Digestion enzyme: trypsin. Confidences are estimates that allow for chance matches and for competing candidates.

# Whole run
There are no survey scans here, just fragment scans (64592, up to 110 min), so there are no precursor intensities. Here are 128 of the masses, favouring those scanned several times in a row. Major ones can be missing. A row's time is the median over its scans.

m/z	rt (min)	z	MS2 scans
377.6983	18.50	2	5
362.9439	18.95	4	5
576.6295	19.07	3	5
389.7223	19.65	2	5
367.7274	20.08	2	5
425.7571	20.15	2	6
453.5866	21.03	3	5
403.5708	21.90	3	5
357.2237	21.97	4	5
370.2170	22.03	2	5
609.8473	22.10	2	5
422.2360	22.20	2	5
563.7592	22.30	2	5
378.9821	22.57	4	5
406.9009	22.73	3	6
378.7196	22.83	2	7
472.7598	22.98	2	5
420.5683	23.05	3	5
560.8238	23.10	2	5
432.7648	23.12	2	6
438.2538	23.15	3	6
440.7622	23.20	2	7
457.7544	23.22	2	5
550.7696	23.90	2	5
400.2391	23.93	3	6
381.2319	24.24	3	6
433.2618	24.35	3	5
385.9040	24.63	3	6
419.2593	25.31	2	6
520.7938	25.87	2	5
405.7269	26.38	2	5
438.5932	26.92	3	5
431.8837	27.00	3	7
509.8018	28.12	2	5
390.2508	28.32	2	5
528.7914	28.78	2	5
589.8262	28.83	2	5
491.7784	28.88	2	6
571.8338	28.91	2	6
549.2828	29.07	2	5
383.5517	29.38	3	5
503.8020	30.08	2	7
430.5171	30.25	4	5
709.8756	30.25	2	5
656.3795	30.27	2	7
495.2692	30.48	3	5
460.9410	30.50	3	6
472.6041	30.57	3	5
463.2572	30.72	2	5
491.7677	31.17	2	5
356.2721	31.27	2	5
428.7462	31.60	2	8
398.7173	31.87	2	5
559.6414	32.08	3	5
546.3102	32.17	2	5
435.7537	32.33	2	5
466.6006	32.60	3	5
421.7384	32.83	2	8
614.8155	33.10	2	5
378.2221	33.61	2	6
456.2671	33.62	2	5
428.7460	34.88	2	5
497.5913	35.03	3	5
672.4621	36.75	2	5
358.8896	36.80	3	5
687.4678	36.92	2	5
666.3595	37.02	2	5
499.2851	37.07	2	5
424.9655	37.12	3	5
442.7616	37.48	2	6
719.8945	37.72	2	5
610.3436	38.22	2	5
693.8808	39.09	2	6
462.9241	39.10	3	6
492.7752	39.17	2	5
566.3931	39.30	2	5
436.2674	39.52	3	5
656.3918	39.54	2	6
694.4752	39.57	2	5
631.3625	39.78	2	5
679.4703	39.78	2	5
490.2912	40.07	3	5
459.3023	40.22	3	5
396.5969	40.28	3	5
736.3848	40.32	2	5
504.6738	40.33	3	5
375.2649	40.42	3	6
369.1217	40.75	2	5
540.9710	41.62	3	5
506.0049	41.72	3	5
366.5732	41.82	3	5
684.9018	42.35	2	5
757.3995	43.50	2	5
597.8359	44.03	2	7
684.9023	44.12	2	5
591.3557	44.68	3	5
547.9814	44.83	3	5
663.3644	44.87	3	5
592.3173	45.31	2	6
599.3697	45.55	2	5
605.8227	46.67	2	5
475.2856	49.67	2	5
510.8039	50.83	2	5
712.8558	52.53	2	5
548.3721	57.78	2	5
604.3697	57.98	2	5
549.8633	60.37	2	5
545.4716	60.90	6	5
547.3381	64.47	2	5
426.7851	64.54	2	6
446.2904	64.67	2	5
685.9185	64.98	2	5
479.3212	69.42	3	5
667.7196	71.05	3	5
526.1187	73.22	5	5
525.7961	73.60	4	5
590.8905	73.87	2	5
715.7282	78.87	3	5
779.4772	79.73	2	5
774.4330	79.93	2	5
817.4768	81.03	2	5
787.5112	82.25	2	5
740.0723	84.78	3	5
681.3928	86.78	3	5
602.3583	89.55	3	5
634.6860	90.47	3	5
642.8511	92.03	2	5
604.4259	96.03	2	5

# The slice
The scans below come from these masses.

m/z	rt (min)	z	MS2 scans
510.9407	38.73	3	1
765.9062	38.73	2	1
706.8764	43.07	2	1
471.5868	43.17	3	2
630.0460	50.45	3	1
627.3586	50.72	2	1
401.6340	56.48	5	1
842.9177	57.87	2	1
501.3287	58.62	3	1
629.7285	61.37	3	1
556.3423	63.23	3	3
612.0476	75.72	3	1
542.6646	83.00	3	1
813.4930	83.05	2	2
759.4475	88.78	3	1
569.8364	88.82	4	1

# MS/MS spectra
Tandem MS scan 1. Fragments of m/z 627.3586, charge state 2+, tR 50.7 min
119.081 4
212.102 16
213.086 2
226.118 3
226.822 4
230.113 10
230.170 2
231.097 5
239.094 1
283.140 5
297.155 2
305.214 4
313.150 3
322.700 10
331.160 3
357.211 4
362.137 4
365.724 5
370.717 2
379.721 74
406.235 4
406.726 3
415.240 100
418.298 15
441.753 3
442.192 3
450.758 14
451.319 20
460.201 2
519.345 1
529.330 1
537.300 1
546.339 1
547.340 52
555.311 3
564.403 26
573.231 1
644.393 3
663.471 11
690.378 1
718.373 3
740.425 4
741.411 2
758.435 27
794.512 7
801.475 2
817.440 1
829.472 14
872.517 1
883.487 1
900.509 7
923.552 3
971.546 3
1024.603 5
Fragment annotation: y1 +K(+304.21) (451.32); y2 +L (564.40); y3 +V (663.47); y4 +M (794.51); y5 +E (923.55); y6 +T (1024.60); b2 +TQ (230.11); b3 +T (331.16); b4 +E (460.20); b2-H2O (212.10); b2-NH3 (213.09); b3-H2O (313.15); b4-H2O (442.19); b5-H2O (573.23); int. TEM (362.14); whole tag (305.21)
Suggested sequence: TQTEMVLK(+304.21)
Confidence: 0.99
Alternatives: none close

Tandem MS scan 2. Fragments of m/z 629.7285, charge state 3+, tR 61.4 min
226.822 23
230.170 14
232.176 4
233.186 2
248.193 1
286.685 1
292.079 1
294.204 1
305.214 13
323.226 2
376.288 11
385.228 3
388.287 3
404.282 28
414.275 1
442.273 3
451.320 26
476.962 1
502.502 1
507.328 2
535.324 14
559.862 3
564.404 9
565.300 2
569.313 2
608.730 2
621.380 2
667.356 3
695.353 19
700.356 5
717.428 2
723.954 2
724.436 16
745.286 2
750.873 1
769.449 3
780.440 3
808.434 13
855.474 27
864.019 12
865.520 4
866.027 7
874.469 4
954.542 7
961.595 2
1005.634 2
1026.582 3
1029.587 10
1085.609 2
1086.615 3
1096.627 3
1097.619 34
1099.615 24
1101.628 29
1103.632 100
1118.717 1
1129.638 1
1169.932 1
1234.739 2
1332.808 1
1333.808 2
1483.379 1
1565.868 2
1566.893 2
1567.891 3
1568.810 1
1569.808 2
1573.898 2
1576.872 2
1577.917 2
Fragment annotation: y1 +K(+304.21) (451.32); y6 (1005.63); y7 +L (1118.72); y7++ (559.86); y9 +VD (1332.81); b1 +(+304.21)-H (442.27); b4 +LVD (769.45); b4++ (385.23); a1 (414.28); whole tag (305.21)
Suggested sequence: (+304.21)-HLVDLSTPLRK(+304.21)
Confidence: 0.90
Alternatives: none close

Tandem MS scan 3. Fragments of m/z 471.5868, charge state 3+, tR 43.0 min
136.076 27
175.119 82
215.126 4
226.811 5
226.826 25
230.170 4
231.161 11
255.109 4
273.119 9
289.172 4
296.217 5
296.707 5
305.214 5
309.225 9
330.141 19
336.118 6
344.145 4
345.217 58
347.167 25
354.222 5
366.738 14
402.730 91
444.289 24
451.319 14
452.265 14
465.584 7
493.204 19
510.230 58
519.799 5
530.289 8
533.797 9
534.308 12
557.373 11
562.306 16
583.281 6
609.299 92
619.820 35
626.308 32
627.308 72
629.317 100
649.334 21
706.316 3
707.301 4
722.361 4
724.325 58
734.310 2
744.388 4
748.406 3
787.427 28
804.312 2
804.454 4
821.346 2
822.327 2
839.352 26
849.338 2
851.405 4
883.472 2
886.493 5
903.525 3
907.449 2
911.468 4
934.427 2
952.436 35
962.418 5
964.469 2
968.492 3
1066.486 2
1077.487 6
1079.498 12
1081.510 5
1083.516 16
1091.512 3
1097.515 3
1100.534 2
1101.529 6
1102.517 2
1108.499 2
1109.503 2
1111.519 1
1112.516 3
Fragment annotation: y1 +R (175.12); y3 +GD (347.17); y4 +Y (510.23); y5 +V (609.30); y6 +D (724.33); y7 +D (839.35); y8 +L (952.44); b1++ +(+304.21)-R (231.16); b3++ +LD (345.22); b4 +D (804.45); b4++ (402.73); b5 +V (903.53); b5++ (452.27); b6++ +Y (533.80); b7++ +G (562.31); b8++ +D (619.82); y2-NH3 (273.12); y3-NH3 (330.14); y4-NH3 (493.20); y6-H2O (706.32); y6-NH3 (707.30); y7-H2O (821.35); y7-NH3 (822.33); y8-H2O (934.43); b2-NH3 (557.37); b4-NH3 (787.43); b5-NH3 (886.49); prec-H2O+++ (465.58); int. YGD (336.12); int. LDD (344.15); imm(Y) (136.08); whole tag (305.21)
Suggested sequence: (+304.21)-RLDDVYGDR
Confidence: 0.99
Alternatives: none close

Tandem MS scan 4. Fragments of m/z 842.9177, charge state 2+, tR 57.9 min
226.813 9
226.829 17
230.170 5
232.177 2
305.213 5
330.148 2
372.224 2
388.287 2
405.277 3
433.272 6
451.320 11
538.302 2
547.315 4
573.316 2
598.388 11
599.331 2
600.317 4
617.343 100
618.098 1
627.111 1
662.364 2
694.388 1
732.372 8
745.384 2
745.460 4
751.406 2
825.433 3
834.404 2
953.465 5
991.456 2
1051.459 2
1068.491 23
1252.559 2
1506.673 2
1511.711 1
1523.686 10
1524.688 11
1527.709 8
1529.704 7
Fragment annotation: y5 (617.34); y6 +D (732.37); y9 +GSD (991.46); y11 +NF (1252.56); b1 +(+304.21)-Q (433.27); b2 +N (547.32); b3 +F (694.39); b4 +G (751.41); b6 +SD (953.47); b7 +D (1068.49); y3-NH3 (372.22); y5-H2O (599.33); y5-NH3 (600.32); b7-NH3 (1051.46); a1 (405.28); prec-NH3++ (834.40); int. PMT (330.15); whole tag (305.21)
Suggested sequence: (+304.21)-QNFGSDDPMTIR
Confidence: 0.99
Alternatives: none close

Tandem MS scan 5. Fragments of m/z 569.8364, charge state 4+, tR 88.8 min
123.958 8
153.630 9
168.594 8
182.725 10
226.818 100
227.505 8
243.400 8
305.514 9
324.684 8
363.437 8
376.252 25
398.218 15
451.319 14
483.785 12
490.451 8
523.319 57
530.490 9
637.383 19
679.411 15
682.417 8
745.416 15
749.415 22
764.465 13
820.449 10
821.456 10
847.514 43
Fragment annotation: y1 +K(+304.21) (451.32); y3 +DA (637.38); y5 +PL (847.51); y9++ (679.41); y11++ +AV (764.47); b1 +(+304.21)-A (376.25); b2 +F (523.32); b4 +PE (749.42); b5 +A (820.45); y6-H2O++ (483.79); int. FIH (398.22); b5 iso1 (821.46)
Suggested sequence: (+304.21)-AFPEAVLFIHPLDAK(+304.21)
Confidence: 0.99
Alternatives: none close

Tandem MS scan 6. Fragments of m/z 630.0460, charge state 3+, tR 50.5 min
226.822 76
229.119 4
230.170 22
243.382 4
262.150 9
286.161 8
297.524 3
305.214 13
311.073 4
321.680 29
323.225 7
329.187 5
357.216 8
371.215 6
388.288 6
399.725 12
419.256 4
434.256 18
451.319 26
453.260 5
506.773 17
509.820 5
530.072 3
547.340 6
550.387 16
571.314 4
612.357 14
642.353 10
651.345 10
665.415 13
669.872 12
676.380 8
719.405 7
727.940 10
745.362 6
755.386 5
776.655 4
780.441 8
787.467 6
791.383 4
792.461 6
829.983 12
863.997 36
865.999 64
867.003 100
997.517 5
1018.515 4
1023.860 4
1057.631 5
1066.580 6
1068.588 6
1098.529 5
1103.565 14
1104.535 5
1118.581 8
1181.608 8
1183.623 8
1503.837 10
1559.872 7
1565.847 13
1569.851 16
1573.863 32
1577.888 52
Fragment annotation: y1 +K(+304.21) (451.32); y2 +V (550.39); y3 +D (665.42); y4 +D (780.44); y7++ +LEK(+304.21) (727.94); b1 +(+304.21)-Q(+0.98) (434.26); b2 +L (547.34); b3 +E (676.38); b5++ +K(+304.21)D (612.36); b6++ +D (669.87); b7++ +V (719.41); whole tag (305.21)
Suggested sequence: (+304.21)-Q(+0.98)LEK(+304.21)DDVK(+304.21)
Confidence: 0.99
Alternatives: none close

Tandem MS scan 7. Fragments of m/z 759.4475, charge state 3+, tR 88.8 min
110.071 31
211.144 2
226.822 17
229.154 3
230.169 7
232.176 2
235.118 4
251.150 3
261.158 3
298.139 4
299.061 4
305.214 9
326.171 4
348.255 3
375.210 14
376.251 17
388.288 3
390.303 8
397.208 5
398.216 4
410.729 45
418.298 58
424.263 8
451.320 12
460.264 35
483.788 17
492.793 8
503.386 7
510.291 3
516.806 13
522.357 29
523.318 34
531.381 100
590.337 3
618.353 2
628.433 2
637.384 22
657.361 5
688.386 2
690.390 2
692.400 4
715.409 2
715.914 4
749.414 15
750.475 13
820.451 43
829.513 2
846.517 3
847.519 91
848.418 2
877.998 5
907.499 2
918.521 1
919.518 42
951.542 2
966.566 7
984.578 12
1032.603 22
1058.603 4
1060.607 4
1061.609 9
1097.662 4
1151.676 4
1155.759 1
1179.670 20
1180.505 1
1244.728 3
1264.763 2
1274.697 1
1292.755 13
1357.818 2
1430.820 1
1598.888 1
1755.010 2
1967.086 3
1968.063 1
The same neutral mass as scan 5, in a different charge state and at about the same time. The peaks in common include that scan's b1, b2, b4, b5, y1, y3 and y5.
Fragment annotation: y1 +K(+304.21) (451.32); y2 +A (522.36); y3 +D (637.38); y5 +PL (847.52); y5++ (424.26); y6 +H (984.58); y6++ (492.79); y7 +I (1097.66); y8 +F (1244.73); y9 +L (1357.82); b1 +(+304.21)-A (376.25); b2 +F (523.32); b4 +PE (749.41); b5 +A (820.45); b6 +V (919.52); b7 +L (1032.60); b8 +F (1179.67); b9 +I (1292.76); b10++ +H (715.41); b13++ +PLD (878.00); y5-H2O (829.51); y6-H2O (966.57); y6-H2O++ (483.79); a1 (348.26); a8 (1151.68); a9 (1264.76); int. PL (211.14); int. HP (235.12); int. IH (251.15); int. LF (261.16); int. PEA (298.14); int. PLD (326.17); int. PEAV (397.21); int. FIH (398.22); int. PEAVL (510.29); int. PEAVLF (657.36); imm(H) (110.07); whole tag (305.21)
Suggested sequence: (+304.21)-AFPEAVLFIHPLDAK(+304.21)
Confidence: 0.99
Alternatives: none close

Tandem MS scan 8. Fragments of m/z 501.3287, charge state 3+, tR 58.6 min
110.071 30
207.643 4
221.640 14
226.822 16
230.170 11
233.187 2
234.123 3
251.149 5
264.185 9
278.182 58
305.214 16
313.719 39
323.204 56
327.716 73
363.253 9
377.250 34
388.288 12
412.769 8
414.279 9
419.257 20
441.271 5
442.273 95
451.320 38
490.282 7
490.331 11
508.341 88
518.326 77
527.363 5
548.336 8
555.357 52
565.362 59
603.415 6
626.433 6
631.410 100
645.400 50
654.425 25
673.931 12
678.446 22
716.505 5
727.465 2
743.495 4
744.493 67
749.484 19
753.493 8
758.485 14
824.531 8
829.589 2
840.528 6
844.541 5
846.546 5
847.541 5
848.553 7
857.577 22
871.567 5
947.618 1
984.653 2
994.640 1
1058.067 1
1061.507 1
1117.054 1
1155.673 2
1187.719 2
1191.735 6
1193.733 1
Fragment annotation: y1 +K(+304.21) (451.32); y2 +N (565.36); y3 +I (678.45); y4 +A (749.48); y5 +V (848.55); y6 +V (947.62); b1 +(+304.21)-H (442.27); b1++ (221.64); b2 +L (555.36); b2++ (278.18); b3 +V (654.43); b3++ (327.72); b4 +V (753.49); b4++ (377.25); b5 +A (824.53); b5++ (412.77); y2-NH3 (548.34); a1 (414.28); a2 (527.36); a3 (626.43); imm(H) (110.07); whole tag (305.21)
Suggested sequence: (+304.21)-HLVVAINK(+304.21)
Confidence: 0.99
Alternatives: none close

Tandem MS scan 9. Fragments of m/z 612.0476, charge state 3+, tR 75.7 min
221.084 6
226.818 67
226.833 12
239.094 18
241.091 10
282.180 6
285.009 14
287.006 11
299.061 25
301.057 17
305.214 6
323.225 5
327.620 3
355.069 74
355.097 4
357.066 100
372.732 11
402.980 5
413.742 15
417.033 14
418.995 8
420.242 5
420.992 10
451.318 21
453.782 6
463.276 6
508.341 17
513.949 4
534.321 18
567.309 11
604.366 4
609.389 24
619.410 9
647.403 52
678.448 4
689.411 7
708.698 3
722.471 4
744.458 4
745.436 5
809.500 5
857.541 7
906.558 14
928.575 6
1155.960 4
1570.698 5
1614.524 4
Fragment annotation: y1 +K(+304.21) (451.32); y2 +G (508.34); y3 +T (609.39); y4 +L (722.47); y5 +S (809.50); y6 +P (906.56); y6++ (453.78); b3 +(+304.21)-TAG (534.32); b4 +I (647.40); b5 +P (744.46); b6 +L (857.54); b7 +A (928.58); a4 (619.41); int. PLA (282.18); whole tag (305.21)
Suggested sequence: (+304.21)-TAGIPLAPSLTGK(+304.21)
Confidence: 0.99
Alternatives: none close

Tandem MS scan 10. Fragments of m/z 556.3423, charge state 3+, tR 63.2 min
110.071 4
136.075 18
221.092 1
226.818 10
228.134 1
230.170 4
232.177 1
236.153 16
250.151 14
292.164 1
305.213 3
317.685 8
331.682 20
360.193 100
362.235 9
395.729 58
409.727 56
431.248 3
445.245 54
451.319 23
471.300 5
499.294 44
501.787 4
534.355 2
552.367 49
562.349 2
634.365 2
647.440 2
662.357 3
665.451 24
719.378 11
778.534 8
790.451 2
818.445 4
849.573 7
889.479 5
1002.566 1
Fragment annotation: y1 +K(+304.21) (451.32); y2 +T (552.37); y3 +L (665.45); y4 +L (778.53); y5 +A (849.57); b1 +(+304.21)-G (362.24); b2 +H (499.29); b2++ (250.15); b3 +Y (662.36); b3++ (331.68); b4 +G (719.38); b4++ (360.19); b5 +V (818.45); b5++ (409.73); b6 +A (889.48); b6++ (445.25); b7 +L (1002.57); b7++ (501.79); y2-H2O (534.36); y3-H2O (647.44); a2 (471.30); a3 (634.37); a5 (790.45); int. YG (221.09); int. GVA (228.13); imm(H) (110.07); imm(Y) (136.08); whole tag (305.21)
Suggested sequence: (+304.21)-GHYGVALLTK(+304.21)
Confidence: 0.99
Alternatives: none close

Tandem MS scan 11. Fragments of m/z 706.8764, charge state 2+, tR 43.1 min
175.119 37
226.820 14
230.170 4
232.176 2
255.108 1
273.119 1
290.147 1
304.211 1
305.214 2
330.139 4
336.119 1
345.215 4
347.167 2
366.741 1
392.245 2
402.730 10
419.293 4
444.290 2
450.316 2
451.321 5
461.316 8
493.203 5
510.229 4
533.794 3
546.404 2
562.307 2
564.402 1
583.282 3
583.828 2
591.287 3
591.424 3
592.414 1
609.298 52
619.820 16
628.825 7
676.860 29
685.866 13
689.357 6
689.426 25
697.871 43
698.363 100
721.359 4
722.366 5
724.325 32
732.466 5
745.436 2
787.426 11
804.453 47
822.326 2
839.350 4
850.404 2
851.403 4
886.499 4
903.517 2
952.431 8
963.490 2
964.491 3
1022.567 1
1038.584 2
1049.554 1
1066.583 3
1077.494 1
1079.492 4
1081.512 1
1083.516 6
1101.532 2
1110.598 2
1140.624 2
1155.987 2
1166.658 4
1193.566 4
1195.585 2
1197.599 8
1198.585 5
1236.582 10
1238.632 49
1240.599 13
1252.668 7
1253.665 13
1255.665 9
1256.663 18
Same neutral mass as scan 3, in a different charge state and at about the same time. The peaks in common include that scan's b8++, y1, y3, y4, y5, y6, y7 and y8.
Fragment annotation: y1 +R (175.12); y2 +D (290.15); y3 +G (347.17); y4 +Y (510.23); y5 +V (609.30); y6 +D (724.33); y7 +D (839.35); y8 +L (952.43); b1 +(+304.21)-R (461.32); b3 +LD (689.43); b4 +D (804.45); b4++ (402.73); b5 +V (903.52); b6 +Y (1066.58); b6++ (533.79); b7++ +G (562.31); b8 +D (1238.63); b8++ (619.82); y2-NH3 (273.12); y3-NH3 (330.14); y4-NH3 (493.20); y5-H2O (591.29); y7-NH3 (822.33); b4-NH3 (787.43); b5-NH3 (886.50); b6-NH3 (1049.55); a2 (546.40); a6 (1038.58); prec-H2O++ (697.87); prec-NH3++ (698.36); int. YGD (336.12); whole tag (305.21)
Suggested sequence: (+304.21)-RLDDVYGDR
Confidence: 0.99
Alternatives: none close

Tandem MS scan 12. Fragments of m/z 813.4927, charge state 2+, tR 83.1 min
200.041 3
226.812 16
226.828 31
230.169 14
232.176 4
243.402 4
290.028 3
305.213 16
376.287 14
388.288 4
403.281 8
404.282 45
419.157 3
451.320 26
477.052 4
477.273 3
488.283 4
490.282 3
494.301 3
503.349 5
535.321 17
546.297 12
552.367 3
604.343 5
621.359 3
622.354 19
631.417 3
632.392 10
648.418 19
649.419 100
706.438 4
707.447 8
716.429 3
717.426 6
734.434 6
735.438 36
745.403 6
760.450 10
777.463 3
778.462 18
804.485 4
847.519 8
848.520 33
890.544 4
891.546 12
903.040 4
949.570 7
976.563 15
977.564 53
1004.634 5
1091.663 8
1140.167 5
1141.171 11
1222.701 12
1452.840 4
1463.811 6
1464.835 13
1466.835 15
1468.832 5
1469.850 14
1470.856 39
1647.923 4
Fragment annotation: y1 +K(+304.21) (451.32); y2 +T (552.37); y3 +P (649.42); y4 +E (778.46); y5 +L (891.55); y6 +L (1004.63); y7 +S (1091.66); y8 +M (1222.70); b1 +(+304.21)-V (404.28); b2 +M (535.32); b3 +S (622.35); b4 +L (735.44); b5 +L (848.52); b6 +E (977.56); y3-NH3 (632.39); y4-H2O (760.45); y6-NH3++ (494.30); b3-H2O (604.34); b4-H2O (717.43); a1 (376.29); a4 (707.45); a6 (949.57); prec-H2O++ (804.49); whole tag (305.21)
Suggested sequence: (+304.21)-VMSLLEPTK(+304.21)
Confidence: 0.99
Alternatives: none close

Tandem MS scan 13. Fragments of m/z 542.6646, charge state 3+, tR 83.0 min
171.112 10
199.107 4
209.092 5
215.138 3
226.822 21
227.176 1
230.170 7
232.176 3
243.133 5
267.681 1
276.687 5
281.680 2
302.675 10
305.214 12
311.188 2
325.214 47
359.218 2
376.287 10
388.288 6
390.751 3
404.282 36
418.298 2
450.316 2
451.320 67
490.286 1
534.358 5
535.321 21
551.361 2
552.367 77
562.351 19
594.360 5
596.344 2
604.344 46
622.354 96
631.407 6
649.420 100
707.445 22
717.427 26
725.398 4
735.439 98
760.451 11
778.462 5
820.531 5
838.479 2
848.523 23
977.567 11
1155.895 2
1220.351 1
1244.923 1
Same neutral mass as scan 12, in a different charge state and at about the same time. Recurring here: that scan's b3, b4, b5, b6, y1, y2, y3 and y4.
Fragment annotation: y1 +K(+304.21) (451.32); y2 +T (552.37); y2++ (276.69); y3 +P (649.42); y3++ (325.21); y4 +E (778.46); b1 +(+304.21)-V (404.28); b2 +M (535.32); b3 +S (622.35); b4 +L (735.44); b5 +L (848.52); b6 +E (977.57); y2-H2O (534.36); y2-H2O++ (267.68); y3-H2O (631.41); y4-H2O (760.45); b3-H2O (604.34); b4-H2O (717.43); a1 (376.29); a3 (594.36); a4 (707.45); a5 (820.53); int. PT-CO (171.11); int. PT (199.11); int. LE-CO (215.14); int. LL (227.18); int. LE (243.13); whole tag (305.21)
Suggested sequence: (+304.21)-VMSLLEPTK(+304.21)
Confidence: 0.99
Alternatives: none close

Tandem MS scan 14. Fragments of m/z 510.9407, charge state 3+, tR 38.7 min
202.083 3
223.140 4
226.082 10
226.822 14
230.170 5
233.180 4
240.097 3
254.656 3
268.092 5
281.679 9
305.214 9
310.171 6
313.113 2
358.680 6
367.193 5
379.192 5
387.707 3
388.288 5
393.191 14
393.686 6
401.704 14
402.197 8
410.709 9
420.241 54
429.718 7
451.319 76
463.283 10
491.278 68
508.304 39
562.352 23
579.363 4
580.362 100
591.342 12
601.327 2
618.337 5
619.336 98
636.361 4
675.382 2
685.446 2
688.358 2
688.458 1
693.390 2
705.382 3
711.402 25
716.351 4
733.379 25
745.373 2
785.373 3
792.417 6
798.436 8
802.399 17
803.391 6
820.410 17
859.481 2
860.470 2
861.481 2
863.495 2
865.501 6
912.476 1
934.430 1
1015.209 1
Fragment annotation: y1 +K(+304.21) (451.32); y2 +E (580.36); y3 +M (711.40); y4 +S (798.44); y5 +N (912.48); b1 +(+304.21)-D (420.24); b2 +A (491.28); b3 +Q (619.34); b4 +N (733.38); b5 +S (820.41); y2-H2O (562.35); y2-H2O++ (281.68); y3-H2O (693.39); b3-H2O (601.33); b4-NH3 (716.35); b5-H2O (802.40); b5-NH3 (803.39); b6-NH3 (934.43); a2 (463.28); a3 (591.34); a4 (705.38); a5 (792.42); int. NS (202.08); whole tag (305.21)
Suggested sequence: (+304.21)-DAQNSMEK(+304.21)
Confidence: 0.99
Alternatives: none close

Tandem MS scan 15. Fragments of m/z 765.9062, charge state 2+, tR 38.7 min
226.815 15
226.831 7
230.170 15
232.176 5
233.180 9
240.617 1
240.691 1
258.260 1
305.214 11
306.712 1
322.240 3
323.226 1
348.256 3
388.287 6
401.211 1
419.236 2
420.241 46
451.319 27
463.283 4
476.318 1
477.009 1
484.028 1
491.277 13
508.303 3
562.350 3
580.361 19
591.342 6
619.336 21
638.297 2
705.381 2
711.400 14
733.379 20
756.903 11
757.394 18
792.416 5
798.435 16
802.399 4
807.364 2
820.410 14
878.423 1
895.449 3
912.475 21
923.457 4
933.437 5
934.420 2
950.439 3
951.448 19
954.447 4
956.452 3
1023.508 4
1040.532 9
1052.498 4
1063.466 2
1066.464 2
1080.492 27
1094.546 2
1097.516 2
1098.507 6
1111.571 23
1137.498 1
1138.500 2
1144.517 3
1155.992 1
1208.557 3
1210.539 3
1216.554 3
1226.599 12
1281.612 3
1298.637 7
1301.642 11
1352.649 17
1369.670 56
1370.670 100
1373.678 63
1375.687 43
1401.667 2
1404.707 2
The same neutral mass as scan 14, at another charge and at about the same time. The peaks in common include scan 14's b3, b4, b5, y1, y2, y3, y4 and y5.
Fragment annotation: y1 +K(+304.21) (451.32); y2 +E (580.36); y3 +M (711.40); y4 +S (798.44); y5 +N (912.48); y6 +Q (1040.53); y7 +A (1111.57); b1 +(+304.21)-D (420.24); b2 +A (491.28); b3 +Q (619.34); b4 +N (733.38); b5 +S (820.41); b6 +M (951.45); b7 +E (1080.49); y2-H2O (562.35); y5-NH3 (895.45); y6-NH3 (1023.51); y7-NH3 (1094.55); b5-H2O (802.40); b6-H2O (933.44); b6-NH3 (934.42); b7-NH3 (1063.47); a2 (463.28); a3 (591.34); a4 (705.38); a5 (792.42); a6 (923.46); a7 (1052.50); prec-H2O++ (756.90); prec-NH3++ (757.39); whole tag (305.21)
Suggested sequence: (+304.21)-DAQNSMEK(+304.21)
Confidence: 0.99
Alternatives: none close

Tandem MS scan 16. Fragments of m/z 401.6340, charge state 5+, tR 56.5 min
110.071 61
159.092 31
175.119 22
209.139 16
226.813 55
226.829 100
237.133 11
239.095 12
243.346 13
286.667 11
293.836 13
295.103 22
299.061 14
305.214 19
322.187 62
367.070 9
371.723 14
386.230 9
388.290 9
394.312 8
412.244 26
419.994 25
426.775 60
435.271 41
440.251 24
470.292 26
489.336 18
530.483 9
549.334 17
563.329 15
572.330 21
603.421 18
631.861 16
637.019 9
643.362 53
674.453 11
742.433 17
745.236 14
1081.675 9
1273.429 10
Fragment annotation: y1 +R (175.12); y2 +F (322.19); y3 +I (435.27); y4 +H (572.33); y4++ (286.67); y5 +A (643.36); y6 +V (742.43); y6++ (371.72); y7++ +H (440.25); y7+++ (293.84); b2++ +(+304.21)-K(+304.21)D (426.78); b3++ +S (470.29); b4++ +W (563.33); b5++ +H (631.86); int. HV-CO (209.14); int. HV (237.13); imm(H) (110.07); imm(W) (159.09); whole tag (305.21)
Suggested sequence: (+304.21)-K(+304.21)DSWHVAHIFR
Confidence: 0.99
Alternatives: none close

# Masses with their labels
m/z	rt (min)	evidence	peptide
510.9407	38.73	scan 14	(+304.21)-DAQNSMEK(+304.21)
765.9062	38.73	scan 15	(+304.21)-DAQNSMEK(+304.21)
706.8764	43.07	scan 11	(+304.21)-RLDDVYGDR
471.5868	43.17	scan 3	(+304.21)-RLDDVYGDR
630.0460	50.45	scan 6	(+304.21)-Q(+0.98)LEK(+304.21)DDVK(+304.21)
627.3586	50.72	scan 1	TQTEMVLK(+304.21)
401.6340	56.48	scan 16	(+304.21)-K(+304.21)DSWHVAHIFR
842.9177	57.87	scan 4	(+304.21)-QNFGSDDPMTIR
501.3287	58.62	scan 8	(+304.21)-HLVVAINK(+304.21)
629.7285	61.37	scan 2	(+304.21)-HLVDLSTPLRK(+304.21)
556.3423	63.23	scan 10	(+304.21)-GHYGVALLTK(+304.21)
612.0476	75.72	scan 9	(+304.21)-TAGIPLAPSLTGK(+304.21)
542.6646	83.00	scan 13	(+304.21)-VMSLLEPTK(+304.21)
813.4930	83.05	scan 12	(+304.21)-VMSLLEPTK(+304.21)
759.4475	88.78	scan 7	(+304.21)-AFPEAVLFIHPLDAK(+304.21)
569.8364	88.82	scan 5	(+304.21)-AFPEAVLFIHPLDAK(+304.21)